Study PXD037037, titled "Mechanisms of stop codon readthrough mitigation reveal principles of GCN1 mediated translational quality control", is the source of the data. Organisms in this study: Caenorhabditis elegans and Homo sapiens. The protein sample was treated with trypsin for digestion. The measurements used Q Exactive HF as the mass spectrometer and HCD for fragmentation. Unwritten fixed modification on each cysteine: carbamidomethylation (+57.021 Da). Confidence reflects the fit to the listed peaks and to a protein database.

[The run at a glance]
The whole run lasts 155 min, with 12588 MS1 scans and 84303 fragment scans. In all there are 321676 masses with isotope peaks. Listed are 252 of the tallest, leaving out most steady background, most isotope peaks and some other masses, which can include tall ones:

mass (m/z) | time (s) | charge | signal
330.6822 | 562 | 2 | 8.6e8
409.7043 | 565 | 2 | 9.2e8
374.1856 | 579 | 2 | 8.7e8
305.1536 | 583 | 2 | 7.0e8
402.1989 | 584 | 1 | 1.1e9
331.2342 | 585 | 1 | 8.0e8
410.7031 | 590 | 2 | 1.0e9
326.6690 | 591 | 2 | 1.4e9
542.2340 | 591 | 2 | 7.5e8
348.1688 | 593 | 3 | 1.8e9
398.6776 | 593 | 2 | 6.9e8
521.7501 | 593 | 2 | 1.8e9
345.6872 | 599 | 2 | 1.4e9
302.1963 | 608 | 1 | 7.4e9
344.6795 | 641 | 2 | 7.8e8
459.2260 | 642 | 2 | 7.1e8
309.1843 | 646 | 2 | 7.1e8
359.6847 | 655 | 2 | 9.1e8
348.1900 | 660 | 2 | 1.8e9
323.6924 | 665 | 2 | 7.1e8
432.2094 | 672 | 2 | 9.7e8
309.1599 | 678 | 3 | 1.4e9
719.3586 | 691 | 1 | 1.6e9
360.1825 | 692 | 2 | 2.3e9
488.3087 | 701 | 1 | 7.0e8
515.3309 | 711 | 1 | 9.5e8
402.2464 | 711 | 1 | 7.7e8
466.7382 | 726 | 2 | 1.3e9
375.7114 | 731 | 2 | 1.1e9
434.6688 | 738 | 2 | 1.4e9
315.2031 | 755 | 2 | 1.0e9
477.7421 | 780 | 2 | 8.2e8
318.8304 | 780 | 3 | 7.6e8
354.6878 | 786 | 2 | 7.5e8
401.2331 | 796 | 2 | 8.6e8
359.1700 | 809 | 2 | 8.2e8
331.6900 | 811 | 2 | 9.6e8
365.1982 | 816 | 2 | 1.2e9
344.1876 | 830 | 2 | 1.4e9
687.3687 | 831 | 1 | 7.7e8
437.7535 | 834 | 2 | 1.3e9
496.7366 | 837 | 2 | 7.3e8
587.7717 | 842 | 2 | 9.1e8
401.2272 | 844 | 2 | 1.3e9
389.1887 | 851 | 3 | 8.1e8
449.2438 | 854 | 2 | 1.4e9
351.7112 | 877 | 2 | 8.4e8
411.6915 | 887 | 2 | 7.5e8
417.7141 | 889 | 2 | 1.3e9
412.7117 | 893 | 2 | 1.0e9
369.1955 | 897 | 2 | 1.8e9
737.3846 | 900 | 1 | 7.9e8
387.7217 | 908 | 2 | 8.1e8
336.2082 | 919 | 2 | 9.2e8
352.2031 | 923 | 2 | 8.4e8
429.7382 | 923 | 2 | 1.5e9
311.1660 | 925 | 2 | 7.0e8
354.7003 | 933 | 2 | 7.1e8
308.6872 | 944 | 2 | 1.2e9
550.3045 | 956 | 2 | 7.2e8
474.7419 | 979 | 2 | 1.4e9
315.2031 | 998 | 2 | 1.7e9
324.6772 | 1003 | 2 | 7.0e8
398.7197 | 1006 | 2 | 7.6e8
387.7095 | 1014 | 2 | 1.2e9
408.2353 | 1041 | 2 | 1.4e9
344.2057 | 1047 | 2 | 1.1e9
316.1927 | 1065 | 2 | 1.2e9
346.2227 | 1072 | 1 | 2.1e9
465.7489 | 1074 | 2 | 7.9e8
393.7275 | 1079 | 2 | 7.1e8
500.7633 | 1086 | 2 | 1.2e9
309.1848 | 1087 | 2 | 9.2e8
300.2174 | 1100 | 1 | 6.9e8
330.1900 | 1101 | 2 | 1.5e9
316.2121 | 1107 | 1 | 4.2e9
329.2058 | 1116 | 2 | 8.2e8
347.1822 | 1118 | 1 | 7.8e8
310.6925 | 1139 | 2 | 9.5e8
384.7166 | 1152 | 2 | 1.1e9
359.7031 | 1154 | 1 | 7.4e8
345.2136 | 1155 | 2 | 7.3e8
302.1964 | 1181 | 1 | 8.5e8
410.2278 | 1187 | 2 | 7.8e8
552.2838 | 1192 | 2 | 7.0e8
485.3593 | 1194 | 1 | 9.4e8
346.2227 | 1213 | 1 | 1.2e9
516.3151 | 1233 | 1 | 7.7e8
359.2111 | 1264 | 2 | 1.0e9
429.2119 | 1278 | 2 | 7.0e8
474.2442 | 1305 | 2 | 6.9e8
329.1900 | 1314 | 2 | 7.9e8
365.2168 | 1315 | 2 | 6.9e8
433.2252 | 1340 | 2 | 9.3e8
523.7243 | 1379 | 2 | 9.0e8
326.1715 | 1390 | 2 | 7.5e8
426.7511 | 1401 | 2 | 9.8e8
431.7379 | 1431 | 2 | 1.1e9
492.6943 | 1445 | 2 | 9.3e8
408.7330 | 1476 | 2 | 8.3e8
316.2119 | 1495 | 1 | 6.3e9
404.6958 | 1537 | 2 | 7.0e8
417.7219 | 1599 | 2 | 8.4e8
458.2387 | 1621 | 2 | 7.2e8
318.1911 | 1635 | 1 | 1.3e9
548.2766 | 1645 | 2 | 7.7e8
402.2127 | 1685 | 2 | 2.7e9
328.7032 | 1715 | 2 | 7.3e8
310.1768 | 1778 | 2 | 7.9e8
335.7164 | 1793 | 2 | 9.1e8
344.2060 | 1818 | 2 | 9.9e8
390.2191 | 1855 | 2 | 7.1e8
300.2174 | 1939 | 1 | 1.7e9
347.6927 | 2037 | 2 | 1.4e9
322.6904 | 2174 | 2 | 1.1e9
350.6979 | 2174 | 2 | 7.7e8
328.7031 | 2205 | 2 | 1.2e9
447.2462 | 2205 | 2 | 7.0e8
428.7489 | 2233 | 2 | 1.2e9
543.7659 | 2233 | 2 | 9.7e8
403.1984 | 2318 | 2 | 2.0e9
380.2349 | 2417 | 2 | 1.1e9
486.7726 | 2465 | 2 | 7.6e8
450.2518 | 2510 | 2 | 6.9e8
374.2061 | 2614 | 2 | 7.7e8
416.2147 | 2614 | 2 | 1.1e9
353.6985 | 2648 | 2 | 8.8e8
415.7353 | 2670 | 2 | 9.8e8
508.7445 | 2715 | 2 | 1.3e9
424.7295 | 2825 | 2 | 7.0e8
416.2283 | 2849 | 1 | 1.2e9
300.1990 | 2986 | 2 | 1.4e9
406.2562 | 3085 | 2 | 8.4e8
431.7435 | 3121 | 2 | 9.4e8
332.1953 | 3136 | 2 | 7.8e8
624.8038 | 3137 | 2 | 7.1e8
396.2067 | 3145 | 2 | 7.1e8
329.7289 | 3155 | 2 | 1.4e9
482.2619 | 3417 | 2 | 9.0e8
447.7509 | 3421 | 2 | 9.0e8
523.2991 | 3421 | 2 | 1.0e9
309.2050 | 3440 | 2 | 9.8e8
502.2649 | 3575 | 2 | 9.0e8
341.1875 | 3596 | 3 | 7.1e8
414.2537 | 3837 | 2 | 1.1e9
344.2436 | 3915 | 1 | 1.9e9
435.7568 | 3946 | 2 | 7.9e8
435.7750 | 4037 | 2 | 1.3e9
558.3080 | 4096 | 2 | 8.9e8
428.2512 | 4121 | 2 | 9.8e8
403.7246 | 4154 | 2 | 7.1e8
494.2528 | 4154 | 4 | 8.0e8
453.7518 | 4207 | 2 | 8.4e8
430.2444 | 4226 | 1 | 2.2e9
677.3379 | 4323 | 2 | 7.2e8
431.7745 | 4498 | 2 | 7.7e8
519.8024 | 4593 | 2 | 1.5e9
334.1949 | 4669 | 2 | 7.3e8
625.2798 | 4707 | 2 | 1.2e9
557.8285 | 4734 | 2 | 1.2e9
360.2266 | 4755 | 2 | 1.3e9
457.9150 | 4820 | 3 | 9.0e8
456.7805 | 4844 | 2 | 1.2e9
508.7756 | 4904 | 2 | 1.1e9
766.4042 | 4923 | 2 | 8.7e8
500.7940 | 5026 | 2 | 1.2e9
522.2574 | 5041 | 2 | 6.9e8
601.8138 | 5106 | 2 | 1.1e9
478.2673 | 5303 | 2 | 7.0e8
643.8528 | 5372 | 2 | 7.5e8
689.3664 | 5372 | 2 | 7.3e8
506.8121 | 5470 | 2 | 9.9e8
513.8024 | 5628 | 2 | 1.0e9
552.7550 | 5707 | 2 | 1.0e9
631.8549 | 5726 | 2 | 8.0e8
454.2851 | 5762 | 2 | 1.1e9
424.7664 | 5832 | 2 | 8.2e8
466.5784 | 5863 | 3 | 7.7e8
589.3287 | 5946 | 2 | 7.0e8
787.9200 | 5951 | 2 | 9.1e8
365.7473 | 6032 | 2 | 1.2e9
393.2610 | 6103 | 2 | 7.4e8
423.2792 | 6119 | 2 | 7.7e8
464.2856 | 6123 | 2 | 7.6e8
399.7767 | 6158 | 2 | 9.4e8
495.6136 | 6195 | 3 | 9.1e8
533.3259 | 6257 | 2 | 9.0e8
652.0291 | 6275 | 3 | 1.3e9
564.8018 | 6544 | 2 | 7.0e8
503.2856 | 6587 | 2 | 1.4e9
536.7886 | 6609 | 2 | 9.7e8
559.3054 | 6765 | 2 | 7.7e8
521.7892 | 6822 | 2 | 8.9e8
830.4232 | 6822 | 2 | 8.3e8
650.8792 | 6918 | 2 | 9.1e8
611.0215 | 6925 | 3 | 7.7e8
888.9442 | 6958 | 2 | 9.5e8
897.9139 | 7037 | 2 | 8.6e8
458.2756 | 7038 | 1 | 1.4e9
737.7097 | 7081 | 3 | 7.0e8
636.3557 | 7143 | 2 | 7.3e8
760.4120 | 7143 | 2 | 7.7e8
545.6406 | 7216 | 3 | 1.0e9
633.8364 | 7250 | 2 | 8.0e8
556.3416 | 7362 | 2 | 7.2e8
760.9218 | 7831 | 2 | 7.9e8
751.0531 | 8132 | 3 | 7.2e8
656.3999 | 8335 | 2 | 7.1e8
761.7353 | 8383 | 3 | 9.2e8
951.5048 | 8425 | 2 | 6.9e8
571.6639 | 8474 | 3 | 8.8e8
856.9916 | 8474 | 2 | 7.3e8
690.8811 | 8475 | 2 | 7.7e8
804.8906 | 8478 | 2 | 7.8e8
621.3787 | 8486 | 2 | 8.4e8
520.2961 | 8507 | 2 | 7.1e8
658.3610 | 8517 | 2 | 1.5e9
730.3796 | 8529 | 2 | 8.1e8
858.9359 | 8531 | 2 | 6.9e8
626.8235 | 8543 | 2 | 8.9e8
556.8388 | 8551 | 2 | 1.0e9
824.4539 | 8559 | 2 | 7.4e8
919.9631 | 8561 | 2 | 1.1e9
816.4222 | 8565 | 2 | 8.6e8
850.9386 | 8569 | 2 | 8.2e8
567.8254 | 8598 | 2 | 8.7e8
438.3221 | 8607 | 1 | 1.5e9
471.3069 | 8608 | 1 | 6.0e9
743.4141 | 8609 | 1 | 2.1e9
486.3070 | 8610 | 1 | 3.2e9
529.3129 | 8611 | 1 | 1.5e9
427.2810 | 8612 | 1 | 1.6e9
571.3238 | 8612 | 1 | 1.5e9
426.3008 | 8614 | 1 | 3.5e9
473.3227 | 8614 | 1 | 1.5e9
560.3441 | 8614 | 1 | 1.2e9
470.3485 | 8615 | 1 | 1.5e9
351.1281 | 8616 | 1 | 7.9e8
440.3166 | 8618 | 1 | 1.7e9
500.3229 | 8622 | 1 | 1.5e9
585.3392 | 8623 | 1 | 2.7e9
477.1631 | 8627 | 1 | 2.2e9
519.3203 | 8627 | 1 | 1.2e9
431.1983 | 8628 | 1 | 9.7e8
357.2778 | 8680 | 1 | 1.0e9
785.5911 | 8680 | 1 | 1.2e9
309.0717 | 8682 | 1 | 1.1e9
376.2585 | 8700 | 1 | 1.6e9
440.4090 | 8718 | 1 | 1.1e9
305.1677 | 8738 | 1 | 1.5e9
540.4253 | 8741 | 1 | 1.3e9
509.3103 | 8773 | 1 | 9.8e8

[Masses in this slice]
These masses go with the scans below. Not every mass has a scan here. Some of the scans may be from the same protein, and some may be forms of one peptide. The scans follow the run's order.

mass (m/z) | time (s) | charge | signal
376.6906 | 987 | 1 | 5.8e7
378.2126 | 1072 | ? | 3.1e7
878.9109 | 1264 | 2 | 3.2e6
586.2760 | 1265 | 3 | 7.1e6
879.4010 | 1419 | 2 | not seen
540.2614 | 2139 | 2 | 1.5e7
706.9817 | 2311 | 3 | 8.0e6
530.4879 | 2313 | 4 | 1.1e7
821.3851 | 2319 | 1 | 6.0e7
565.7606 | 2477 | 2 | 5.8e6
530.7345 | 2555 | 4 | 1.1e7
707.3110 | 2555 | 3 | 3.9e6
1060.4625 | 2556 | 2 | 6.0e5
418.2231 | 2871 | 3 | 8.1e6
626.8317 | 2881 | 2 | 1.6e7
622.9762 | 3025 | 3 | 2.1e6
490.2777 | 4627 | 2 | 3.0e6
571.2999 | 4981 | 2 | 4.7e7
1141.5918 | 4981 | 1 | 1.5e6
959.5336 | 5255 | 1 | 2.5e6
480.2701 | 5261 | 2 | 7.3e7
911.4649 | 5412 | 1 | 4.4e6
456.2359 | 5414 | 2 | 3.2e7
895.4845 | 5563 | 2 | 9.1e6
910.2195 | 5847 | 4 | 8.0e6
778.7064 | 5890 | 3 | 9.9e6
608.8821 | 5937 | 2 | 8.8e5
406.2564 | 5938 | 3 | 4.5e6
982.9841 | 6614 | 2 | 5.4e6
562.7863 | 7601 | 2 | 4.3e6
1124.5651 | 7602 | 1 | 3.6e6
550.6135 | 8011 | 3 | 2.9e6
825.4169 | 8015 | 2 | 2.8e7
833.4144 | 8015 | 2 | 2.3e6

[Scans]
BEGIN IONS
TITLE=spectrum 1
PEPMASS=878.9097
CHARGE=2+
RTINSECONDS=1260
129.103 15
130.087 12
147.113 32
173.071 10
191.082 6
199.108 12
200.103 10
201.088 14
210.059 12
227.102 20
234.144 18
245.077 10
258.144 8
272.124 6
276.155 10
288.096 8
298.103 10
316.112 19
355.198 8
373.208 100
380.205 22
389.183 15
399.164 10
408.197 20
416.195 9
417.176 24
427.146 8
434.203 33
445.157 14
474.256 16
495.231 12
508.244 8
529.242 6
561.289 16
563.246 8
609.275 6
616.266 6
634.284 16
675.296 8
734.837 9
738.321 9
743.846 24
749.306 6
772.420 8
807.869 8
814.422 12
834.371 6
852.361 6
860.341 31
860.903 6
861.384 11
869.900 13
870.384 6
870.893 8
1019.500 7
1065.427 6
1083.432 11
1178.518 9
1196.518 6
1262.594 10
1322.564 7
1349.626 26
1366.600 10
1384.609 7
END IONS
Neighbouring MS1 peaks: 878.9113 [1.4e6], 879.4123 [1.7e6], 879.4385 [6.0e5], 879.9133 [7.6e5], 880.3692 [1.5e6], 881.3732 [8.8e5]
Peak labels: 147.11 -> y1+ +K; 276.16 -> y2+ +E; 373.21 -> y3+ +P; 474.26 -> y4+ +T; 561.29 -> y5+ +S; 1019.50 -> y10+; 1262.59 -> y12+ +NE; 1349.63 -> y13+ +S; 743.85 -> y14++ +H; 807.87 -> y16++ +GA; 200.10 -> b3+ +AAG; 408.20 -> b5+ +AH; 495.23 -> b6+ +S; 609.28 -> b7+ +N; 738.32 -> b8+ +E; 852.36 -> b9+ +N; 1083.43 -> b12+ +GSS; 1196.52 -> b13+ +I; 1384.61 -> b15+ +ST; 129.10 -> y1-H2O+; 130.09 -> y1-NH3+; 258.14 -> y2-H2O+; 355.20 -> y3-H2O+; 734.84 -> y14-H2O++; 1065.43 -> b12-H2O+; 1178.52 -> b13-H2O+; 1366.60 -> b15-H2O+; 380.21 -> a5+; 869.90 -> prec-H2O++; 870.38 -> prec-NH3++; 199.11 -> internal TP; 227.10 -> internal PE; 870.89 -> prec-NH3++ isotope
Best candidate: AAGAHSNENGSSISTPEK
Confidence: firm, 99%
From: Trimeric intracellular cation channel type 1B.1 (tric-1B.1, Q9NA75)

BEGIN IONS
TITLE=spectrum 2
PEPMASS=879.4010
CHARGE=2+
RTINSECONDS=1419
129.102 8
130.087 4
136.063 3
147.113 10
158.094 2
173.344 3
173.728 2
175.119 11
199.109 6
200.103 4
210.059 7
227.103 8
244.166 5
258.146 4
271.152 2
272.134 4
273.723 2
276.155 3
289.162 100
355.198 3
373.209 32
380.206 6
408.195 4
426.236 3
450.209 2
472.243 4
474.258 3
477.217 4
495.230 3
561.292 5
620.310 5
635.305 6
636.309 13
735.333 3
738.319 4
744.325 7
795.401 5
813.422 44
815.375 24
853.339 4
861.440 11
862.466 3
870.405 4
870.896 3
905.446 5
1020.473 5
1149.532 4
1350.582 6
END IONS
Relative to scan 1, this peptide measures about 0.98 Da heavier. Recurring here: that scan's b5+, b6+, b8+, y1+, y2+, y3+, y4+ and y5+. Shifted by that mass, divided by the ion's charge: scan 1's b9+ to 853.34, y10+ to 1020.47, y13+ to 1350.58, y14++ to 744.33.
Peak labels: 147.11 -> y1+ +K; 276.16 -> y2+ +E; 373.21 -> y3+ +P; 474.26 -> y4+ +T; 561.29 -> y5+ +S; 905.45 -> y9+; 1020.47 -> y10+ +N[+0.9840]; 1149.53 -> y11+ +E; 1350.58 -> y13+ +SN; 744.33 -> y14++ +H; 200.10 -> b3+ +AAG; 408.20 -> b5+ +AH; 495.23 -> b6+ +S; 738.32 -> b8+ +NE; 853.34 -> b9+ +N[+0.9840]; 129.10 -> y1-H2O+; 130.09 -> y1-NH3+; 258.15 -> y2-H2O+; 355.20 -> y3-H2O+; 735.33 -> y14-H2O++; 477.22 -> b6-H2O+; 380.21 -> a5+; 870.41 -> prec-H2O++; 870.90 -> prec-NH3++
Best candidate: AAGAHSNEN[+0.9840]GSSISTPEK
Confidence: firm, 99%
From: Trimeric intracellular cation channel type 1B.1 (tric-1B.1, Q9NA75)

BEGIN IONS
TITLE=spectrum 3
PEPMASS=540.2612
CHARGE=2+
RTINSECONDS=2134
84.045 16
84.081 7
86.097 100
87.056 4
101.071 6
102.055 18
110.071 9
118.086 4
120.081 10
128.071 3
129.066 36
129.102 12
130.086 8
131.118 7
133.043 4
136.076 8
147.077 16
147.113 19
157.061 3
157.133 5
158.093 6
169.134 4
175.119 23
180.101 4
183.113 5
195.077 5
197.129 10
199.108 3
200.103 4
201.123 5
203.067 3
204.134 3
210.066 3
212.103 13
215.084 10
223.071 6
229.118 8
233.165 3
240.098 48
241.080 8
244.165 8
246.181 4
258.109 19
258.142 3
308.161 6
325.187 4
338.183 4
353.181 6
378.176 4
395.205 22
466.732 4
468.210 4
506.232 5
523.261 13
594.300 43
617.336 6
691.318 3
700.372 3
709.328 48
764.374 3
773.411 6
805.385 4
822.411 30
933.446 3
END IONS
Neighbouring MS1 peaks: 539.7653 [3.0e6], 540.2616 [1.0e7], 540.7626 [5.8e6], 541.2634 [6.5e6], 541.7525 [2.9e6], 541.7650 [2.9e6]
Peak labels: -
Best candidate: unassigned

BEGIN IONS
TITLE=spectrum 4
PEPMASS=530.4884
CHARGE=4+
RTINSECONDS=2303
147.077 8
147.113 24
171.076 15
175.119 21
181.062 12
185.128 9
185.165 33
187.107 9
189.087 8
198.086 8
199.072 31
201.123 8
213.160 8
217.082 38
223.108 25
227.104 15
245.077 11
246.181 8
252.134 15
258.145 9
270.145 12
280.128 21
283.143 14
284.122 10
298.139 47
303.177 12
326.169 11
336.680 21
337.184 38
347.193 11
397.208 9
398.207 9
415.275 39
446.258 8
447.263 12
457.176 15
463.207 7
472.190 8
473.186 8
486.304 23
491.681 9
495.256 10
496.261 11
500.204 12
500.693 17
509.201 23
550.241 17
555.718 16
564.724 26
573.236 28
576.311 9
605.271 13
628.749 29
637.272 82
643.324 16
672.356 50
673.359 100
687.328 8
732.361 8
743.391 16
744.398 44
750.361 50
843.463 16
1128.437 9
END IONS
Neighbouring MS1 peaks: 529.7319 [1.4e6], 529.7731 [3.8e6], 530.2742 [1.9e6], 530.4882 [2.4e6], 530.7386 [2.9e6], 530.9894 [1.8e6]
Peak labels: 175.12 -> y1+ +R; 303.18 -> y2+ +Q; 463.21 -> y3+ +C; 550.24 -> y4+ +S; 637.27 -> y5+ +S; 750.36 -> y6+ +L; 496.26 -> y8++ +QI; 457.18 -> b8++; 500.69 -> b9++ +S; 1128.44 -> b10+ +Q; 564.72 -> b10++; 628.75 -> b11++ +Q; 491.68 -> b9-H2O++; 555.72 -> b10-H2O++; 223.11 -> a2+
Best candidate: SYDHHTDGSQQILSSCQR
Confidence: firm, 99%
From: ERGIC-53-like protein (ile-1, G5EDE8)

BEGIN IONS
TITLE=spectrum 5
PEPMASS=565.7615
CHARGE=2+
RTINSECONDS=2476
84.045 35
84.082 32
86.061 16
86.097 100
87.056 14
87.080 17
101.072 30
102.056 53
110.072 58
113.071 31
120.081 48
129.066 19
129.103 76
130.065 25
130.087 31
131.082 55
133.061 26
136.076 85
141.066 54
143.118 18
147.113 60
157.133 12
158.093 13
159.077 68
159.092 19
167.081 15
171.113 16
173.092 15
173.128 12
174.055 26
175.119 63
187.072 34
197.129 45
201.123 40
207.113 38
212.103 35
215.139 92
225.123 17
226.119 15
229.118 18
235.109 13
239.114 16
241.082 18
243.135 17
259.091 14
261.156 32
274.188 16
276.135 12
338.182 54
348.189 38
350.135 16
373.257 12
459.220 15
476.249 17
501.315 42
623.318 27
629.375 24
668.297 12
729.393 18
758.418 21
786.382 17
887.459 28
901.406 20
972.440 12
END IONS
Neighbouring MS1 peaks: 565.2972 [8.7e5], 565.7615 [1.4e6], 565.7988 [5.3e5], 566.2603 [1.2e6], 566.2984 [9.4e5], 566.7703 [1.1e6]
Peak labels: 147.11 -> y1+ +K; 261.16 -> y2+ +N; 348.19 -> y3+ +S; 476.25 -> y4+ +Q; 623.32 -> y5+ +F; 786.38 -> y6+ +Y; 901.41 -> y7+ +D; 972.44 -> y8+ +A; 159.08 -> b2+ +GT; 129.10 -> y1-H2O+; 130.09 -> y1-NH3+; 459.22 -> y4-NH3+; 141.07 -> b2-H2O+; 212.10 -> b3-H2O+; 131.08 -> a2+; 350.14 -> internal ADY; 84.05 -> immonium Q-NH3; 84.08 -> immonium K-NH3; 87.06 -> immonium N; 101.07 -> immonium Q; 120.08 -> immonium F; 136.08 -> immonium Y
Best candidate: GTADYFQSNK
Confidence: firm, 99%
From: Multifunctional protein pyr-1 (pyr-1, Q18990)

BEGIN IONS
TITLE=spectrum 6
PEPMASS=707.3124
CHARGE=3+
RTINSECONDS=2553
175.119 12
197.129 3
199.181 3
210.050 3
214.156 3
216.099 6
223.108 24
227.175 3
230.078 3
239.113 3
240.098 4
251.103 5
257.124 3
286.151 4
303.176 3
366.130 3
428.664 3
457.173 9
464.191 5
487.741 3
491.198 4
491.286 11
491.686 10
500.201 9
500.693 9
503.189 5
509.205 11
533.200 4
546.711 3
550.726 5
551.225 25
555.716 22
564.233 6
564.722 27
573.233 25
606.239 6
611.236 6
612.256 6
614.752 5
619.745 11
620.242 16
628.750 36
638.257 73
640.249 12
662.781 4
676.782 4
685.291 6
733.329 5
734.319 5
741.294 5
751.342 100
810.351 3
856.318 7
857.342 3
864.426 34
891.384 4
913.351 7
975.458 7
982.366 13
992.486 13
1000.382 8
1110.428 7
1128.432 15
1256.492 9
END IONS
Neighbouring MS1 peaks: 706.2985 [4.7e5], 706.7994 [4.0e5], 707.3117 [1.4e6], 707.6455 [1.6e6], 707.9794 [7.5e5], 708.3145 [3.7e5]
Against scan 4, the neutral mass is about 0.99 Da heavier. Shared peaks include scan 4's b8++, b9++, b10+, b10++, b11++ and y1+. Shifted by that mass: scan 4's y3+ to 464.19, y4+ to 551.23, y5+ to 638.26, y6+ to 751.34.
Peak labels: 175.12 -> y1+ +R; 464.19 -> y3+ +CQ[+0.9840]; 551.23 -> y4+ +S; 638.26 -> y5+ +S; 751.34 -> y6+ +L; 864.43 -> y7+ +I; 992.49 -> y8+ +Q; 251.10 -> b2+ +SY; 366.13 -> b3+ +D; 503.19 -> b4+ +H; 640.25 -> b5+ +H; 741.29 -> b6+ +T; 856.32 -> b7+ +D; 428.66 -> b7++; 913.35 -> b8+ +G; 457.17 -> b8++; 1000.38 -> b9+ +S; 500.69 -> b9++; 1128.43 -> b10+ +Q; 564.72 -> b10++; 1256.49 -> b11+ +Q; 628.75 -> b11++; 685.29 -> b12++ +I; 286.15 -> y2-H2O+; 620.24 -> y5-H2O+; 733.33 -> y6-H2O+; 734.32 -> y6-NH3+; 975.46 -> y8-NH3+; 487.74 -> y8-H2O++; 982.37 -> b9-H2O+; 491.69 -> b9-H2O++; 1110.43 -> b10-H2O+; 555.72 -> b10-H2O++; 619.75 -> b11-H2O++; 676.78 -> b12-NH3++; 223.11 -> a2+; 612.26 -> a5+; 199.18 -> internal IL-CO; 216.10 -> internal SQ; 227.18 -> internal IL; 239.11 -> internal HT; 257.12 -> internal QQ; 491.20 -> internal DHHT
Best candidate: SYDHHTDGSQQILSSCQ[+0.9840]R
Confidence: firm, 98%
From: ERGIC-53-like protein (ile-1, G5EDE8)

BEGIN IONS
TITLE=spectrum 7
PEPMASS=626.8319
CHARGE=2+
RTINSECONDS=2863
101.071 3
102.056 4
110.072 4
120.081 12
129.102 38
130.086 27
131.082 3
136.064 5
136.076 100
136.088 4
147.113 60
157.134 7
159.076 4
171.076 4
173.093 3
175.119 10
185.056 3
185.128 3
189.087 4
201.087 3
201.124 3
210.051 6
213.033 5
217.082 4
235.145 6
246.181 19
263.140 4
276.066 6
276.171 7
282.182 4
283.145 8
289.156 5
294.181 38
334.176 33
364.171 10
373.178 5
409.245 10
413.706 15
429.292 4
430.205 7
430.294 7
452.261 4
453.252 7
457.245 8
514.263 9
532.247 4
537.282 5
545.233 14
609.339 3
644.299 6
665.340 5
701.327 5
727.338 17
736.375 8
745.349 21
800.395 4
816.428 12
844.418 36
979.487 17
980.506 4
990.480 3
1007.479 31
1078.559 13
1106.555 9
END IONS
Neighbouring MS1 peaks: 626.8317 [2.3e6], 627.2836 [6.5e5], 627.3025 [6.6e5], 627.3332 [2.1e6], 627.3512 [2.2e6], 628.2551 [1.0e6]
Peak labels: 147.11 -> y1+ +K; 246.18 -> y2+ +V; 409.25 -> y3+ +Y; 430.21 -> b4+; 545.23 -> b5+ +D; 644.30 -> b6+ +V; 745.35 -> b7+ +T; 373.18 -> b7++; 844.42 -> b8+ +V; 1007.48 -> b9+ +Y; 1106.56 -> b10+ +V; 129.10 -> y1-H2O+; 130.09 -> y1-NH3+; 727.34 -> b7-H2O+; 364.17 -> b7-H2O++; 413.71 -> b8-H2O++; 816.43 -> a8+; 979.49 -> a9+; 1078.56 -> a10+; 131.08 -> internal TG-CO; 159.08 -> internal TG; 201.12 -> internal VT; 235.15 -> internal VY-CO; 263.14 -> internal VY; 136.08 -> immonium Y
Best candidate: RTGDDVTVYVK
Confidence: firm, 99%
From: TransThyretin-Related family domain (CELE_F17E9.4, O61522)

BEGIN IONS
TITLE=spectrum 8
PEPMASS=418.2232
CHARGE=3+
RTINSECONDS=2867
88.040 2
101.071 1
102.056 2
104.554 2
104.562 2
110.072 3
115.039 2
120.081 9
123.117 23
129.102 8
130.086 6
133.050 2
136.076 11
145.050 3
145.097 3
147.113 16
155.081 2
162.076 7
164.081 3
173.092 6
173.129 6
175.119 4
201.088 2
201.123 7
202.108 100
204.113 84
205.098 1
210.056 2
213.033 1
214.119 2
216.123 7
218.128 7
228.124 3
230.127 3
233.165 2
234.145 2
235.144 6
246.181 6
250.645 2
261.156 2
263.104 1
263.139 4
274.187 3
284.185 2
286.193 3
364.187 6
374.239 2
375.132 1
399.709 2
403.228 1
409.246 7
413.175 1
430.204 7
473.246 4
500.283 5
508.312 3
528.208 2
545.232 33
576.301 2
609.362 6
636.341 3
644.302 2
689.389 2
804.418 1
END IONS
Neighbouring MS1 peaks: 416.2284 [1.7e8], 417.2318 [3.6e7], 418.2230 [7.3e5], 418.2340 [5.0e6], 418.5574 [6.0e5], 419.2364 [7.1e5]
Same neutral mass as scan 7, in a different charge state and at about the same time. Shared peaks include that scan's b4+, b5+, b6+, y1+, y2+ and y3+.
Peak labels: 147.11 -> y1+ +K; 246.18 -> y2+ +V; 409.25 -> y3+ +Y; 508.31 -> y4+ +V; 609.36 -> y5+ +T; 430.20 -> b4+; 545.23 -> b5+ +D; 644.30 -> b6+ +V; 129.10 -> y1-H2O+; 130.09 -> y1-NH3+; 403.23 -> y7-H2O++; 413.18 -> b4-NH3+; 528.21 -> b5-NH3+; 364.19 -> internal TVY; 88.04 -> immonium D; 136.08 -> immonium Y
Best candidate: RTGDDVTVYVK
Confidence: firm, 99%
From: TransThyretin-Related family domain (CELE_F17E9.4, O61522)

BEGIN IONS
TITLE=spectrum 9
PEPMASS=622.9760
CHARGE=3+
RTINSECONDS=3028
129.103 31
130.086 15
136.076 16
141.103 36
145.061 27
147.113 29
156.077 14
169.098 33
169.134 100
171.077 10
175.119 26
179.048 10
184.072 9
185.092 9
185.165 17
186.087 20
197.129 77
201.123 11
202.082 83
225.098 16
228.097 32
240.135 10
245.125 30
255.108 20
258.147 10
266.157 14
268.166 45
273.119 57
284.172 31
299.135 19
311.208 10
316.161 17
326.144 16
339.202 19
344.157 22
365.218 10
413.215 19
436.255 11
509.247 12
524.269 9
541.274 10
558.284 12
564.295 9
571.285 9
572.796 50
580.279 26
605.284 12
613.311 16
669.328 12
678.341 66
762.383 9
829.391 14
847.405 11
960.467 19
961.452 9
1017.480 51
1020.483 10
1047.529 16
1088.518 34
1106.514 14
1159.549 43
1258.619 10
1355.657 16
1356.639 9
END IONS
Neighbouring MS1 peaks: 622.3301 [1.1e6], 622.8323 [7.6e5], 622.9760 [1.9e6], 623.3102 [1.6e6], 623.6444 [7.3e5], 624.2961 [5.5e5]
Peak labels: 147.11 -> y1+ +K; 413.22 -> y3+ +HE; 541.27 -> y4+ +Q; 669.33 -> y5+ +Q; 1017.48 -> y9+; 509.25 -> y9++; 1088.52 -> y10+ +A; 1159.55 -> y11+ +A; 580.28 -> y11++; 1258.62 -> y12+ +V; 1355.66 -> y13+ +P; 678.34 -> y13++; 762.38 -> y15++ +PA; 145.06 -> b2+ +SG; 202.08 -> b3+ +G; 273.12 -> b4+ +A; 344.16 -> b5+ +A; 129.10 -> y1-H2O+; 130.09 -> y1-NH3+; 258.15 -> y2-H2O+; 184.07 -> b3-H2O+; 255.11 -> b4-H2O+; 326.14 -> b5-H2O+; 245.13 -> a4+; 316.16 -> a5+; 141.10 -> internal AP-CO; 169.10 -> internal AP; 169.13 -> internal PV-CO; 186.09 -> internal GGA; 197.13 -> internal PV; 240.14 -> internal AAP; 268.17 -> internal APV; 339.20 -> internal APVA; 365.22 -> internal PAPV; 436.26 -> internal PAPVA
Best candidate: SGGAAPAPVAAGGSFQQHEK
Confidence: firm, 99%
From: ERGIC-53-like protein (ile-1, G5EDE8)

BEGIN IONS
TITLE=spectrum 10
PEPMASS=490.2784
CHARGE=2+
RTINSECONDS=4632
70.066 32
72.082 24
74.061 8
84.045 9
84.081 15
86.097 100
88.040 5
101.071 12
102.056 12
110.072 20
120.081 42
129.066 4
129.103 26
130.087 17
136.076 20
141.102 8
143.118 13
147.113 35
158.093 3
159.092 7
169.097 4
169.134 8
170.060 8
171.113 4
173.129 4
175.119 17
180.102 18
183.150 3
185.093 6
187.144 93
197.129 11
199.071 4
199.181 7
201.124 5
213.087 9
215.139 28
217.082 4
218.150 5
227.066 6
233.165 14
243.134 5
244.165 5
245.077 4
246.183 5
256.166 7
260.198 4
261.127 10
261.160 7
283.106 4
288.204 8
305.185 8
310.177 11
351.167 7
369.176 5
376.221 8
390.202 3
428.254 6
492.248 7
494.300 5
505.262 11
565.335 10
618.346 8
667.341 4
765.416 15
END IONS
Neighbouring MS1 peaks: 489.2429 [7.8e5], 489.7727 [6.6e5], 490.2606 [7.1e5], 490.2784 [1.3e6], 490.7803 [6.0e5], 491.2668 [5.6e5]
Peak labels: 147.11 -> y1+ +K; 218.15 -> y2+ +A; 305.19 -> y3+ +S; 376.22 -> y4+ +A; 505.26 -> y5+ +E; 618.35 -> y6+ +I; 765.42 -> y7+ +F; 215.14 -> b2+ +TL; 129.10 -> y1-H2O+; 130.09 -> y1-NH3+; 201.12 -> y2-NH3+; 180.10 -> y4-NH3++; 197.13 -> b2-H2O+; 74.06 -> a1+; 187.14 -> a2+; 233.17 -> internal LF-CO; 243.13 -> internal IE; 261.16 -> internal LF; 390.20 -> internal FIE; 84.05 -> immonium E-H2O; 84.08 -> immonium K-NH3; 86.10 -> immonium L/I; 102.06 -> immonium E; 120.08 -> immonium F
Best candidate: TLFIEASAK
Confidence: firm, 99%
From: Ras-related protein Rab-18 (rab-18, Q8MXS1)

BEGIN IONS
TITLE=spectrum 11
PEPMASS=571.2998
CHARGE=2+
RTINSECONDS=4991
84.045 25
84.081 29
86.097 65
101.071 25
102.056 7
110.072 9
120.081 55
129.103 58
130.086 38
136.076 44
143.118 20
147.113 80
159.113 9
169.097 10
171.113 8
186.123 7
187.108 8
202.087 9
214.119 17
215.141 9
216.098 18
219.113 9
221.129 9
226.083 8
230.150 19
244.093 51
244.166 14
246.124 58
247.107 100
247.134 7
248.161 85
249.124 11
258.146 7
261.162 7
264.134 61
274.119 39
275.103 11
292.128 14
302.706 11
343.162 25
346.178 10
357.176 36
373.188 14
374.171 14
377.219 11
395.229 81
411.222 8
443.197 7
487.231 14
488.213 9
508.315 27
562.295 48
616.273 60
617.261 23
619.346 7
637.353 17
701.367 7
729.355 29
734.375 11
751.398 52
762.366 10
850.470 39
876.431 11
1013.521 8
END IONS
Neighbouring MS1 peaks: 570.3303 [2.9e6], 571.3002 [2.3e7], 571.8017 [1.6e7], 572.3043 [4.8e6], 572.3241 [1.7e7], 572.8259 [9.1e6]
Peak labels: 147.11 -> y1+ +K; 248.16 -> y2+ +T; 395.23 -> y3+ +F; 508.32 -> y4+ +I; 637.35 -> y5+ +E; 751.40 -> y6+ +N; 850.47 -> y7+ +V; 1013.52 -> y8+ +Y; 292.13 -> b2+ +QY; 129.10 -> y1-H2O+; 130.09 -> y1-NH3+; 230.15 -> y2-H2O+; 377.22 -> y3-H2O+; 619.35 -> y5-H2O+; 734.38 -> y6-NH3+; 274.12 -> b2-H2O+; 275.10 -> b2-NH3+; 373.19 -> b3-H2O+; 374.17 -> b3-NH3+; 487.23 -> b4-H2O+; 488.21 -> b4-NH3+; 616.27 -> b5-H2O+; 617.26 -> b5-NH3+; 729.36 -> b6-H2O+; 876.43 -> b7-H2O+; 101.07 -> a1+; 264.13 -> a2+; 562.30 -> prec-H2O++; 186.12 -> internal VN-CO; 214.12 -> internal VN; 216.10 -> internal NE-CO; 221.13 -> internal FT-CO; 226.08 -> internal NE-H2O; 244.09 -> internal NE; 249.12 -> internal FT; 261.16 -> internal IF; 343.16 -> internal VNE; 357.18 -> internal NEI; 84.05 -> immonium E-H2O; 84.08 -> immonium K-NH3; 86.10 -> immonium L/I; 102.06 -> immonium E; 120.08 -> immonium F; 136.08 -> immonium Y
Best candidate: QYVNEIFTK
Confidence: firm, 99%
From: ERGIC-53-like protein (ile-1, G5EDE8)

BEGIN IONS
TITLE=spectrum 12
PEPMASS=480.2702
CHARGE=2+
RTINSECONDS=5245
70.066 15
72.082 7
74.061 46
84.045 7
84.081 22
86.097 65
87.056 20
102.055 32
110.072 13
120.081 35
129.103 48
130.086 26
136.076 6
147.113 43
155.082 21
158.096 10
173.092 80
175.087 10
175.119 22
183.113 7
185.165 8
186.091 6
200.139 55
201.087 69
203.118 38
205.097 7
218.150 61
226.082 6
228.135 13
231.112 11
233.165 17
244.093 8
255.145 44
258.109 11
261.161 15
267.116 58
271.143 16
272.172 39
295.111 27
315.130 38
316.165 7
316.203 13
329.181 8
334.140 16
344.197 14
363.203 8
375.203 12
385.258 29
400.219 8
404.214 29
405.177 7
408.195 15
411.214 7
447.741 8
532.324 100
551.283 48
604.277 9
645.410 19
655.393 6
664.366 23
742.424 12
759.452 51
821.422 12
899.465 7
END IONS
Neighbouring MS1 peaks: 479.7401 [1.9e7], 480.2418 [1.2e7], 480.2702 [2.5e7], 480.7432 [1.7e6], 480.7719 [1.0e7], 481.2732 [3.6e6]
Peak labels: 175.12 -> y1+ +R; 272.17 -> y2+ +P; 385.26 -> y3+ +L; 532.32 -> y4+ +F; 645.41 -> y5+ +I; 759.45 -> y6+ +N; 201.09 -> b2+ +AE; 315.13 -> b3+ +N; 255.15 -> y2-NH3+; 742.42 -> y6-NH3+; 173.09 -> a2+; 375.20 -> internal NIF; 70.07 -> immonium P; 84.05 -> immonium E-H2O; 86.10 -> immonium L/I; 87.06 -> immonium N; 102.06 -> immonium E; 120.08 -> immonium F
Best candidate: AENIFLPR
Confidence: firm, 99%
From: ERGIC-53-like protein (ile-1, G5EDE8)

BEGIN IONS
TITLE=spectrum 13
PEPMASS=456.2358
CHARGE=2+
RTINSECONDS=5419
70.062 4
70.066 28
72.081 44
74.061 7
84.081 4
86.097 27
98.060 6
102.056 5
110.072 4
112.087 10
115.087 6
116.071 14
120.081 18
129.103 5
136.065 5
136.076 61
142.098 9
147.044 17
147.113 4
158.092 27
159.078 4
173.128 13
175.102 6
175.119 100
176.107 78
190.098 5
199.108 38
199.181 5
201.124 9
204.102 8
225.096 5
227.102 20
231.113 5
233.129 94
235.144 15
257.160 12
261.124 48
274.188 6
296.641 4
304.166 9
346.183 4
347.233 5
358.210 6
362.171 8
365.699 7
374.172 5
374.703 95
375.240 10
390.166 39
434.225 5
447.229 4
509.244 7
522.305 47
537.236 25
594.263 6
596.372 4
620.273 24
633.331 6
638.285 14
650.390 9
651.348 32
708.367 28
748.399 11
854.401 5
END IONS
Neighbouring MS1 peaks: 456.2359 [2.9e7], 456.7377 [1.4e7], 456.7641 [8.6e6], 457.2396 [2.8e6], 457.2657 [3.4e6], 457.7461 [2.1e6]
Peak labels: 175.12 -> y1+ +R; 522.31 -> y4+ +FIS; 651.35 -> y5+ +Q[+0.9840]; 748.40 -> y6+ +P; 374.70 -> y6++; 261.12 -> b2+ +YP; 390.17 -> b3+ +Q[+0.9840]; 537.24 -> b4+ +F; 158.09 -> y1-NH3+; 358.21 -> y3-NH3+; 633.33 -> y5-H2O+; 365.70 -> y6-H2O++; 233.13 -> a2+; 362.17 -> a3+; 509.24 -> a4+; 447.23 -> prec-H2O++; 173.13 -> internal IS-CO; 199.11 -> internal PQ[+0.9840]-CO; 201.12 -> internal IS; 227.10 -> internal PQ[+0.9840]; 374.17 -> internal PQ[+0.9840]F; 70.07 -> immonium P; 86.10 -> immonium L/I; 112.09 -> immonium R-NH3; 120.08 -> immonium F; 136.08 -> immonium Y
Best candidate: YPQ[+0.9840]FISR
Confidence: firm, 98%
From: 4-aminobutyrate aminotransferase, mitochondrial (ABAT, P80404, Homo sapiens)

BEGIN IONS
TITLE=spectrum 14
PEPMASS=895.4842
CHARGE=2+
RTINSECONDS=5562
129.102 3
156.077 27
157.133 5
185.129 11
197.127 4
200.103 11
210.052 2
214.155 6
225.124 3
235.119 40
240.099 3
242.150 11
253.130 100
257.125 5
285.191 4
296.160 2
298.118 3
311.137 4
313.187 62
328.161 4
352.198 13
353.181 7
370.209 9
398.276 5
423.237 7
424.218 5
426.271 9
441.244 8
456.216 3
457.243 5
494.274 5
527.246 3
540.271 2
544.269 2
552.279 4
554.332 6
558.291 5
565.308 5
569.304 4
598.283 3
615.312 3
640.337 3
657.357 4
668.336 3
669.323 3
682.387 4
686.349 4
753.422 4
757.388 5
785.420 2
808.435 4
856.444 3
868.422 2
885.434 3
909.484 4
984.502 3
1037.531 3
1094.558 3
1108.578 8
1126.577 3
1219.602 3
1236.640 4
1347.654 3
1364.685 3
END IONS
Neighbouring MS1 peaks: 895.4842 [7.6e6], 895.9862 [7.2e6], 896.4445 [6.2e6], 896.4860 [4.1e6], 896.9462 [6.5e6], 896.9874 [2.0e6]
Peak labels: 156.08 -> y1+ +H; 253.13 -> y2+ +P; 352.20 -> y3+ +V; 423.24 -> y4+ +A; 494.27 -> y5+ +A; 565.31 -> y6+ +A; 808.44 -> y9+ +SGV; 909.48 -> y10+ +T; 1037.53 -> y11+ +Q; 1108.58 -> y12+ +A; 1236.64 -> y13+ +Q; 1364.69 -> y14+ +Q; 185.13 -> b2+ +LA; 313.19 -> b3+ +Q; 426.27 -> b4+ +I; 554.33 -> b5+ +Q; 682.39 -> b6+ +Q; 753.42 -> b7+ +A; 1126.58 -> b11+; 235.12 -> y2-H2O+; 1219.60 -> y13-NH3+; 1347.65 -> y14-NH3+; 296.16 -> b3-NH3+; 157.13 -> a2+; 285.19 -> a3+; 398.28 -> a4+; 197.13 -> internal VP; 200.10 -> internal AQ; 214.16 -> internal QI-CO; 242.15 -> internal QI; 257.13 -> internal QQ; 328.16 -> internal QQA; 370.21 -> internal QIQ; 441.24 -> internal AQIQ
Best candidate: LAQIQQAQTSGVAAAVPH
Confidence: firm, 99%
From: ERGIC-53-like protein (ile-1, G5EDE8)

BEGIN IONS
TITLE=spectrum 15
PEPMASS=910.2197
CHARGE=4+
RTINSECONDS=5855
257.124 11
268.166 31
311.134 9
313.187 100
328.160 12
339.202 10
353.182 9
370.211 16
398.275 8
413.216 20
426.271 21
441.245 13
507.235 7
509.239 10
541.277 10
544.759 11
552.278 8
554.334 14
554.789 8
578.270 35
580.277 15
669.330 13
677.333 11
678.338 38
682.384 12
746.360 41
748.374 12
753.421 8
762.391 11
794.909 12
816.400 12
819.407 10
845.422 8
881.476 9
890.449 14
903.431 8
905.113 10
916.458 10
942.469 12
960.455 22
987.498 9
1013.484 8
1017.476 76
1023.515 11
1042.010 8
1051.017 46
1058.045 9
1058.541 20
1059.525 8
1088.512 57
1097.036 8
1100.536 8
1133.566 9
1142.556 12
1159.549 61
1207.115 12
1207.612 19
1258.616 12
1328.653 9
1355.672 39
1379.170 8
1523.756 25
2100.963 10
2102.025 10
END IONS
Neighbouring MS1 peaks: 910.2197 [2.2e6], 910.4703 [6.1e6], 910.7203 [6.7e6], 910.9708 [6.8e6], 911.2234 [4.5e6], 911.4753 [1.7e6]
Against scan 9, this peptide measures about 1770.94 Da heavier. Shared peaks include that scan's y9++, y10+, y11+, y11++, y12+, y13+, y13++ and y15++.
Peak labels: 413.22 -> y3+ +HEK; 541.28 -> y4+ +Q; 669.33 -> y5+ +Q; 816.40 -> y6+ +F; 903.43 -> y7+ +S; 960.46 -> y8+ +G; 1017.48 -> y9+ +G; 509.24 -> y9++; 1088.51 -> y10+ +A; 544.76 -> y10++; 1159.55 -> y11+ +A; 580.28 -> y11++; 1258.62 -> y12+ +V; 1355.67 -> y13+ +P; 678.34 -> y13++; 1523.76 -> y15+ +PA; 762.39 -> y15++; 890.45 -> y19++; 1051.02 -> y22++ +PHS; 1100.54 -> y23++ +V; 1207.12 -> y26++ +AAA; 1328.65 -> y29++ +SGV; 1379.17 -> y30++ +T; 313.19 -> b3+ +LAQ; 426.27 -> b4+ +I; 554.33 -> b5+ +Q; 682.38 -> b6+ +Q; 753.42 -> b7+ +A; 881.48 -> b8+ +Q; 1058.05 -> b23++; 1042.01 -> y22-H2O++; 1133.57 -> b25-NH3++; 398.28 -> a4+; 257.12 -> internal QQ; 268.17 -> internal AVP; 328.16 -> internal QQA; 339.20 -> internal AAVP; 370.21 -> internal QIQ; 441.25 -> internal AQIQ; 1058.54 -> b23++ isotope; 1207.61 -> y26++ isotope
Best candidate: LAQIQQAQTSGVAAAVPHSGGAAPAPVAAGGSFQQHEK
Confidence: firm, 99%
From: ERGIC-53-like protein (ile-1, G5EDE8)

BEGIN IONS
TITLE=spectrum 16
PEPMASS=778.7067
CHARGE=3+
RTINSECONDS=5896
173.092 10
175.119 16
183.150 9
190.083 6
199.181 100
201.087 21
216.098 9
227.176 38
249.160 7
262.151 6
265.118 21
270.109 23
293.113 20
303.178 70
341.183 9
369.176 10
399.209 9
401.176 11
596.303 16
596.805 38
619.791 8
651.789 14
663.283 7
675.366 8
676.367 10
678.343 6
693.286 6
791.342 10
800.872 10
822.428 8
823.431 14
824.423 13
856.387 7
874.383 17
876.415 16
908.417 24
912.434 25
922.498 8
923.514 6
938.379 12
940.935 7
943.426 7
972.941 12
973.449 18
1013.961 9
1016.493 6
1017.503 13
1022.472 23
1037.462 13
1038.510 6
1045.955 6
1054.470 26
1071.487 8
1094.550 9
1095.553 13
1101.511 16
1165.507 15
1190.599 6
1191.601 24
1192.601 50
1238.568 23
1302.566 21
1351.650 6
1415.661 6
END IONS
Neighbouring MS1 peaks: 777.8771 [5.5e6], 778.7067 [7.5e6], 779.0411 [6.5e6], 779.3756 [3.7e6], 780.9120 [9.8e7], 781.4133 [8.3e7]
Peak labels: 175.12 -> y1+ +R; 303.18 -> y2+ +Q; 663.28 -> y5+ +NMD; 791.34 -> y6+ +Q; 938.38 -> y7+ +M[+15.9949]; 1037.46 -> y8+ +V; 1165.51 -> y9+ +Q; 1302.57 -> y10+ +H; 651.79 -> y10++; 1415.66 -> y11+ +I; 800.87 -> y13++ +NA; 908.42 -> y15++ +SQ; 972.94 -> y16++ +E; 1054.47 -> y17++ +Y; 227.18 -> b2+ +LI; 401.18 -> y3-NH3+; 874.38 -> y7-CH4SO+; 973.45 -> y8-CH4SO+; 1101.51 -> y9-CH4SO+; 1238.57 -> y10-CH4SO+; 619.79 -> y10-CH4SO++; 1351.65 -> y11-CH4SO+; 856.39 -> y14-NH3++; 876.42 -> y15-CH4SO++; 940.94 -> y16-CH4SO++; 1022.47 -> y17-CH4SO++; 1045.96 -> y17-NH3++; 1071.49 -> b18-H2O++; 199.18 -> a2+; 216.10 -> internal SQ; 265.12 -> internal YE-CO; 293.11 -> internal YE
Best candidate: LIYESQNAIHQVM[+15.9949]QNMDQR
Confidence: firm, 99%
From: ERGIC-53-like protein (ile-1, G5EDE8)

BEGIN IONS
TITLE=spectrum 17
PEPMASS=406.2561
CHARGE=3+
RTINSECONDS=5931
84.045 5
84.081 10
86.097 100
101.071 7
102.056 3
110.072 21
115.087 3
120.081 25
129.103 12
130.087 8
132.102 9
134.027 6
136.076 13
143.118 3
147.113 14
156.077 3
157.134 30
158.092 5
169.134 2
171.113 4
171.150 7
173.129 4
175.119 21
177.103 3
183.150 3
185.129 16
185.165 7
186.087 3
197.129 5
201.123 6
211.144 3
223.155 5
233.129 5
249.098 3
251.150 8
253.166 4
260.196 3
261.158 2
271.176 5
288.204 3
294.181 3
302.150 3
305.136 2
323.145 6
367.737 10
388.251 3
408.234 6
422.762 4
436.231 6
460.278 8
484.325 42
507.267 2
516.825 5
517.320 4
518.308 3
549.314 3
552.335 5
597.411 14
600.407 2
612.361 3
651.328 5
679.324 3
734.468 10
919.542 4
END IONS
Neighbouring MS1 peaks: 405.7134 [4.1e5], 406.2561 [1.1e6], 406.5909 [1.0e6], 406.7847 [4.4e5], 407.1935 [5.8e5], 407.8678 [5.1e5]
Peak labels: 175.12 -> y1+ +R; 288.20 -> y2+ +I; 484.33 -> y4+ +PV; 597.41 -> y5+ +L; 734.47 -> y6+ +H; 367.74 -> y6++; 919.54 -> y8+ +GQ; 460.28 -> y8++; 516.83 -> y9++ +L; 552.34 -> y10++ +A; 185.13 -> b2+ +LA; 158.09 -> y1-NH3+; 271.18 -> y2-NH3+; 157.13 -> a2+; 143.12 -> internal LG-CO; 169.13 -> internal PV-CO; 171.11 -> internal LG; 183.15 -> internal LP-CO; 186.09 -> internal GQ; 197.13 -> internal PV; 211.14 -> internal LP; 223.16 -> internal HL-CO; 251.15 -> internal HL; 323.15 -> internal GQH; 436.23 -> internal LGQH; 84.05 -> immonium Q-NH3; 86.10 -> immonium L/I; 101.07 -> immonium Q; 110.07 -> immonium H
Best candidate: LALGQHLPVIR
Confidence: firm, 99%
From: Multifunctional protein pyr-1 (pyr-1, Q18990)

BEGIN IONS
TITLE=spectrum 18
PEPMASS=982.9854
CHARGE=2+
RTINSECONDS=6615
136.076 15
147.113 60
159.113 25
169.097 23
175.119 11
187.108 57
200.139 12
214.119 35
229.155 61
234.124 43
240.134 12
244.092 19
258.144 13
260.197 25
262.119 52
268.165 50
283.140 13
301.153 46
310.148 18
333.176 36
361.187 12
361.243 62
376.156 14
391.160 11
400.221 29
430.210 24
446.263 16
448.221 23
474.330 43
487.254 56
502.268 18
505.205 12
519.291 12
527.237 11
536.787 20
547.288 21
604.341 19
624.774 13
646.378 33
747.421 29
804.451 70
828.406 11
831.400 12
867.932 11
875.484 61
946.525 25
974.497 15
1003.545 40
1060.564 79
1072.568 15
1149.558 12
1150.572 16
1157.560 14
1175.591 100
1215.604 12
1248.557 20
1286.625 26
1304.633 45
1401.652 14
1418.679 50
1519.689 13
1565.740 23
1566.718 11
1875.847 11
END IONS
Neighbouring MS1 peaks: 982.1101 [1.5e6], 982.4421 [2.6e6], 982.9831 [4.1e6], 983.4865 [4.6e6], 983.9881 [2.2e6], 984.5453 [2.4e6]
Peak labels: 147.11 -> y1+ +K; 260.20 -> y2+ +L; 361.24 -> y3+ +T; 474.33 -> y4+ +I; 646.38 -> y6+ +GD; 747.42 -> y7+ +T; 804.45 -> y8+ +G; 875.48 -> y9+ +A; 946.53 -> y10+ +A; 1003.55 -> y11+ +G; 1060.56 -> y12+ +G; 187.11 -> b2+ +VS; 400.22 -> b4+ +VN; 547.29 -> b5+ +F; 1286.63 -> y14-NH3+; 831.40 -> y17-NH3++; 169.10 -> b2-H2O+; 268.17 -> b3-H2O+; 159.11 -> a2+; 519.29 -> a5+; 214.12 -> internal VN; 234.12 -> internal NF-CO; 244.09 -> internal NE; 262.12 -> internal NF; 283.14 -> internal SVN-H2O; 301.15 -> internal SVN; 361.19 -> internal VNF; 391.16 -> internal FNE; 448.22 -> internal SVNF; 505.21 -> internal NFNE
Best candidate: VSVNFNENGGAAGTGDITLK picked at isotope +1
Confidence: good, 90%

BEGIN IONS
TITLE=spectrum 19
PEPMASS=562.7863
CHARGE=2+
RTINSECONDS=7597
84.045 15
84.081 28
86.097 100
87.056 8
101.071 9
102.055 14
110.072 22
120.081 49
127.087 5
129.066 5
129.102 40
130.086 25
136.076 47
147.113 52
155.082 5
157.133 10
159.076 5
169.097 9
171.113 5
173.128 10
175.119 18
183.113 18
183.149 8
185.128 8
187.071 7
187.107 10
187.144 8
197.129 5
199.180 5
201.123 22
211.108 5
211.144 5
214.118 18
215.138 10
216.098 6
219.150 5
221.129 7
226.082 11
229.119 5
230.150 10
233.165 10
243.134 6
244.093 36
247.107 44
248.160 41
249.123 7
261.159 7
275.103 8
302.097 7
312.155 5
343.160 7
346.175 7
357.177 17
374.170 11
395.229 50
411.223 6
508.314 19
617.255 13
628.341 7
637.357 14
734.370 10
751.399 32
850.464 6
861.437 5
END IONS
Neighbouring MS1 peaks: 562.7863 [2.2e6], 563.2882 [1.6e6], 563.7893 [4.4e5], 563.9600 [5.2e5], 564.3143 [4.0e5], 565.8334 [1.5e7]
Relative to scan 11, this peptide measures about 17.03 Da lighter. Recurring here: scan 11's y1+, y2+, y3+, y4+, y5+, y6+ and y7+. Moved by the same mass: that scan's b2+ to 275.10.
Peak labels: 147.11 -> y1+ +K; 248.16 -> y2+ +T; 395.23 -> y3+ +F; 508.31 -> y4+ +I; 637.36 -> y5+ +E; 751.40 -> y6+ +N; 850.46 -> y7+ +V; 275.10 -> b2+ +[-17.0265]-QY; 374.17 -> b3+ +V; 617.26 -> b5+ +NE; 129.10 -> y1-H2O+; 130.09 -> y1-NH3+; 230.15 -> y2-H2O+; 734.37 -> y6-NH3+; 84.05 -> a1+; 247.11 -> a2+; 346.18 -> a3+; 214.12 -> internal VN; 215.14 -> internal EI-CO; 216.10 -> internal NE-CO; 221.13 -> internal FT-CO; 226.08 -> internal NE-H2O; 233.17 -> internal IF-CO; 243.13 -> internal EI; 244.09 -> internal NE; 249.12 -> internal FT; 261.16 -> internal IF; 343.16 -> internal VNE; 357.18 -> internal NEI; 84.08 -> immonium K-NH3; 86.10 -> immonium L/I; 87.06 -> immonium N; 101.07 -> immonium Q; 102.06 -> immonium E; 120.08 -> immonium F; 136.08 -> immonium Y
Best candidate: [-17.0265]-QYVNEIFTK
Confidence: firm, 99%
From: ERGIC-53-like protein (ile-1, G5EDE8)

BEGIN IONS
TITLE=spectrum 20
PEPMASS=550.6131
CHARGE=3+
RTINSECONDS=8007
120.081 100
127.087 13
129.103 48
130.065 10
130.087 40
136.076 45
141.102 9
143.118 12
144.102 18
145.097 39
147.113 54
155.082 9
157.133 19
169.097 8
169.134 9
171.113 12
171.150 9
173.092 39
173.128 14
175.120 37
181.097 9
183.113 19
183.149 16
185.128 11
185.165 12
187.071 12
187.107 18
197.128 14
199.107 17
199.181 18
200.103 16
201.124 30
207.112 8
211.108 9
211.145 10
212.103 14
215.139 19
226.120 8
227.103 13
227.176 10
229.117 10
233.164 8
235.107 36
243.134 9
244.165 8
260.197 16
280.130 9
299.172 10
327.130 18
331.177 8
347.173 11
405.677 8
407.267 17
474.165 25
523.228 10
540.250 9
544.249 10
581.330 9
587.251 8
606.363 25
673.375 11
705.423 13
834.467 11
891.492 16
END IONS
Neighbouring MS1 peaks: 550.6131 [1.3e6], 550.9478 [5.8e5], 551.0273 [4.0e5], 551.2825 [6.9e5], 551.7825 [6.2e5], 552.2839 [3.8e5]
Peak labels: 147.11 -> y1+ +K; 260.20 -> y2+ +I; 407.27 -> y3+ +F; 606.36 -> y5+ +AQ; 705.42 -> y6+ +V; 834.47 -> y7+ +E; 891.49 -> y8+ +G; 173.09 -> b2+ +AT; 129.10 -> y1-H2O+; 130.09 -> y1-NH3+; 155.08 -> b2-H2O+; 145.10 -> a2+; 299.17 -> internal VAQ; 327.13 -> internal PND; 347.17 -> internal AQF; 474.17 -> internal PNDM[+15.9949]; 587.25 -> internal PNDM[+15.9949]I; 120.08 -> immonium F
Best candidate: ATPNDM[+15.9949]IGEVAQFIK
Confidence: firm, 99%
From: TransThyretin-Related family domain (CELE_F17E9.4, O61522)

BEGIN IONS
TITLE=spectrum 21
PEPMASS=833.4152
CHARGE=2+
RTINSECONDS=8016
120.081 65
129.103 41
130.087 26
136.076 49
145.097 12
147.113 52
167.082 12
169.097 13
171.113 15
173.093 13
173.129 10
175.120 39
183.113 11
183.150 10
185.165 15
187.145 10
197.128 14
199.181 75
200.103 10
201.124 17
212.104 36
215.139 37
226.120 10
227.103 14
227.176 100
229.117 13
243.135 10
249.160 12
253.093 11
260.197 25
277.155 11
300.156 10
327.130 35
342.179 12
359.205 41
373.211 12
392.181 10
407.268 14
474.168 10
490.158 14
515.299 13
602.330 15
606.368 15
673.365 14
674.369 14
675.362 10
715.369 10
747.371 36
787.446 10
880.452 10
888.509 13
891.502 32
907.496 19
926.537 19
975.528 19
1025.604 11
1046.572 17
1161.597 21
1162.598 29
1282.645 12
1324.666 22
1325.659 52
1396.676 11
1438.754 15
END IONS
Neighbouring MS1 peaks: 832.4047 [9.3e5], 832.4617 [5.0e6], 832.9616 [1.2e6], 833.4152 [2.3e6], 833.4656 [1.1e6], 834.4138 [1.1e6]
Compared with scan 20, this peptide measures about 16.00 Da heavier. The peaks in common include scan 20's b2+, y1+, y2+, y3+, y5+ and y8+.
Peak labels: 147.11 -> y1+ +K; 260.20 -> y2+ +I; 407.27 -> y3+ +F; 606.37 -> y5+ +AQ; 891.50 -> y8+ +GEV; 1282.65 -> y11+ +DM[+31.9898]I; 1396.68 -> y12+ +N; 747.37 -> y13++ +P; 173.09 -> b2+ +AT; 129.10 -> y1-H2O+; 130.09 -> y1-NH3+; 145.10 -> a2+; 300.16 -> internal IGE; 327.13 -> internal PND; 490.16 -> internal PNDM[+31.9898]; 120.08 -> immonium F
Best candidate: ATPNDM[+31.9898]IGEVAQFIK
Confidence: good, 90%
From: TransThyretin-Related family domain (CELE_F17E9.4, O61522)

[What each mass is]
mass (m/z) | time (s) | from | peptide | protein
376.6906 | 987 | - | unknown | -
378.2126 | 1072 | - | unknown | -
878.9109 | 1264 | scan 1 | AAGAHSNENGSSISTPEK | tric-1B.1
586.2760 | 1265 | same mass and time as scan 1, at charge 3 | AAGAHSNENGSSISTPEK | tric-1B.1
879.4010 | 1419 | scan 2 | AAGAHSNEN[+0.9840]GSSISTPEK | tric-1B.1
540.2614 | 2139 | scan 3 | unknown | -
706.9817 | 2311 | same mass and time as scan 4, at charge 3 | SYDHHTDGSQQILSSCQR | ile-1
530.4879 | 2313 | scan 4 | SYDHHTDGSQQILSSCQR | ile-1
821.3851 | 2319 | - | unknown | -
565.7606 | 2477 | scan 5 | GTADYFQSNK | pyr-1
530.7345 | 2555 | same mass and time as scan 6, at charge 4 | SYDHHTDGSQQILSSCQ[+0.9840]R | ile-1
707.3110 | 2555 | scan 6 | SYDHHTDGSQQILSSCQ[+0.9840]R | ile-1
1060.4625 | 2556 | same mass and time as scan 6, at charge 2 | SYDHHTDGSQQILSSCQ[+0.9840]R | ile-1
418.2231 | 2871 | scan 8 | RTGDDVTVYVK | TransThyretin-Related family domain (O61522)
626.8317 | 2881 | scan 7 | RTGDDVTVYVK | TransThyretin-Related family domain (O61522)
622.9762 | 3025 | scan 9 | SGGAAPAPVAAGGSFQQHEK | ile-1
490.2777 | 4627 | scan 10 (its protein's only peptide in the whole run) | TLFIEASAK | rab-18 (rests on one peptide)
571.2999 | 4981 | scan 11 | QYVNEIFTK | ile-1
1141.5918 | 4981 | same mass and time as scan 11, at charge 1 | QYVNEIFTK | ile-1
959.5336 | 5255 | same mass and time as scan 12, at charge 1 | AENIFLPR | ile-1
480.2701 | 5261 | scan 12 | AENIFLPR | ile-1
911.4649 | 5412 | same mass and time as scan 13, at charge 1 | YPQ[+0.9840]FISR | ABAT
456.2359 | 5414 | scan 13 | YPQ[+0.9840]FISR | ABAT
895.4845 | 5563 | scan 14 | LAQIQQAQTSGVAAAVPH | ile-1
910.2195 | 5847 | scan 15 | LAQIQQAQTSGVAAAVPHSGGAAPAPVAAGGSFQQHEK | ile-1
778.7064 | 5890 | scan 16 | LIYESQNAIHQVM[+15.9949]QNMDQR | ile-1
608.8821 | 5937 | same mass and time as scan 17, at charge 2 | LALGQHLPVIR | pyr-1
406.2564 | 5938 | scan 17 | LALGQHLPVIR | pyr-1
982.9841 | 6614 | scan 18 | VSVNFNENGGAAGTGDITLK picked at isotope +1 | -
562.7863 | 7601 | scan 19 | [-17.0265]-QYVNEIFTK | ile-1
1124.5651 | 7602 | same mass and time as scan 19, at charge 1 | [-17.0265]-QYVNEIFTK | ile-1
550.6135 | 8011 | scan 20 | ATPNDM[+15.9949]IGEVAQFIK | TransThyretin-Related family domain (O61522)
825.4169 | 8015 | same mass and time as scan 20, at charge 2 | ATPNDM[+15.9949]IGEVAQFIK | TransThyretin-Related family domain (O61522)
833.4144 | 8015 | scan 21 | ATPNDM[+31.9898]IGEVAQFIK | TransThyretin-Related family domain (O61522)

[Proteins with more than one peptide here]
- Scans 4, 6, 9, 11, 12, 14, 15, 16 and 19: 7 peptides of ERGIC-53-like protein (ile-1, G5EDE8). These scans cover residues 158-175, 215-222, 319-375 and 394-402 of its 492 residues.
- Scans 5 and 17: 2 peptides of Multifunctional protein pyr-1 (pyr-1, Q18990). These scans cover residues 706-716 and 1357-1366 of its 2198 residues.
- Scans 7, 8, 20 and 21: 2 peptides of TransThyretin-Related family domain (CELE_F17E9.4, O61522). These scans cover residues 57-71 and 108-118 of its 141 residues.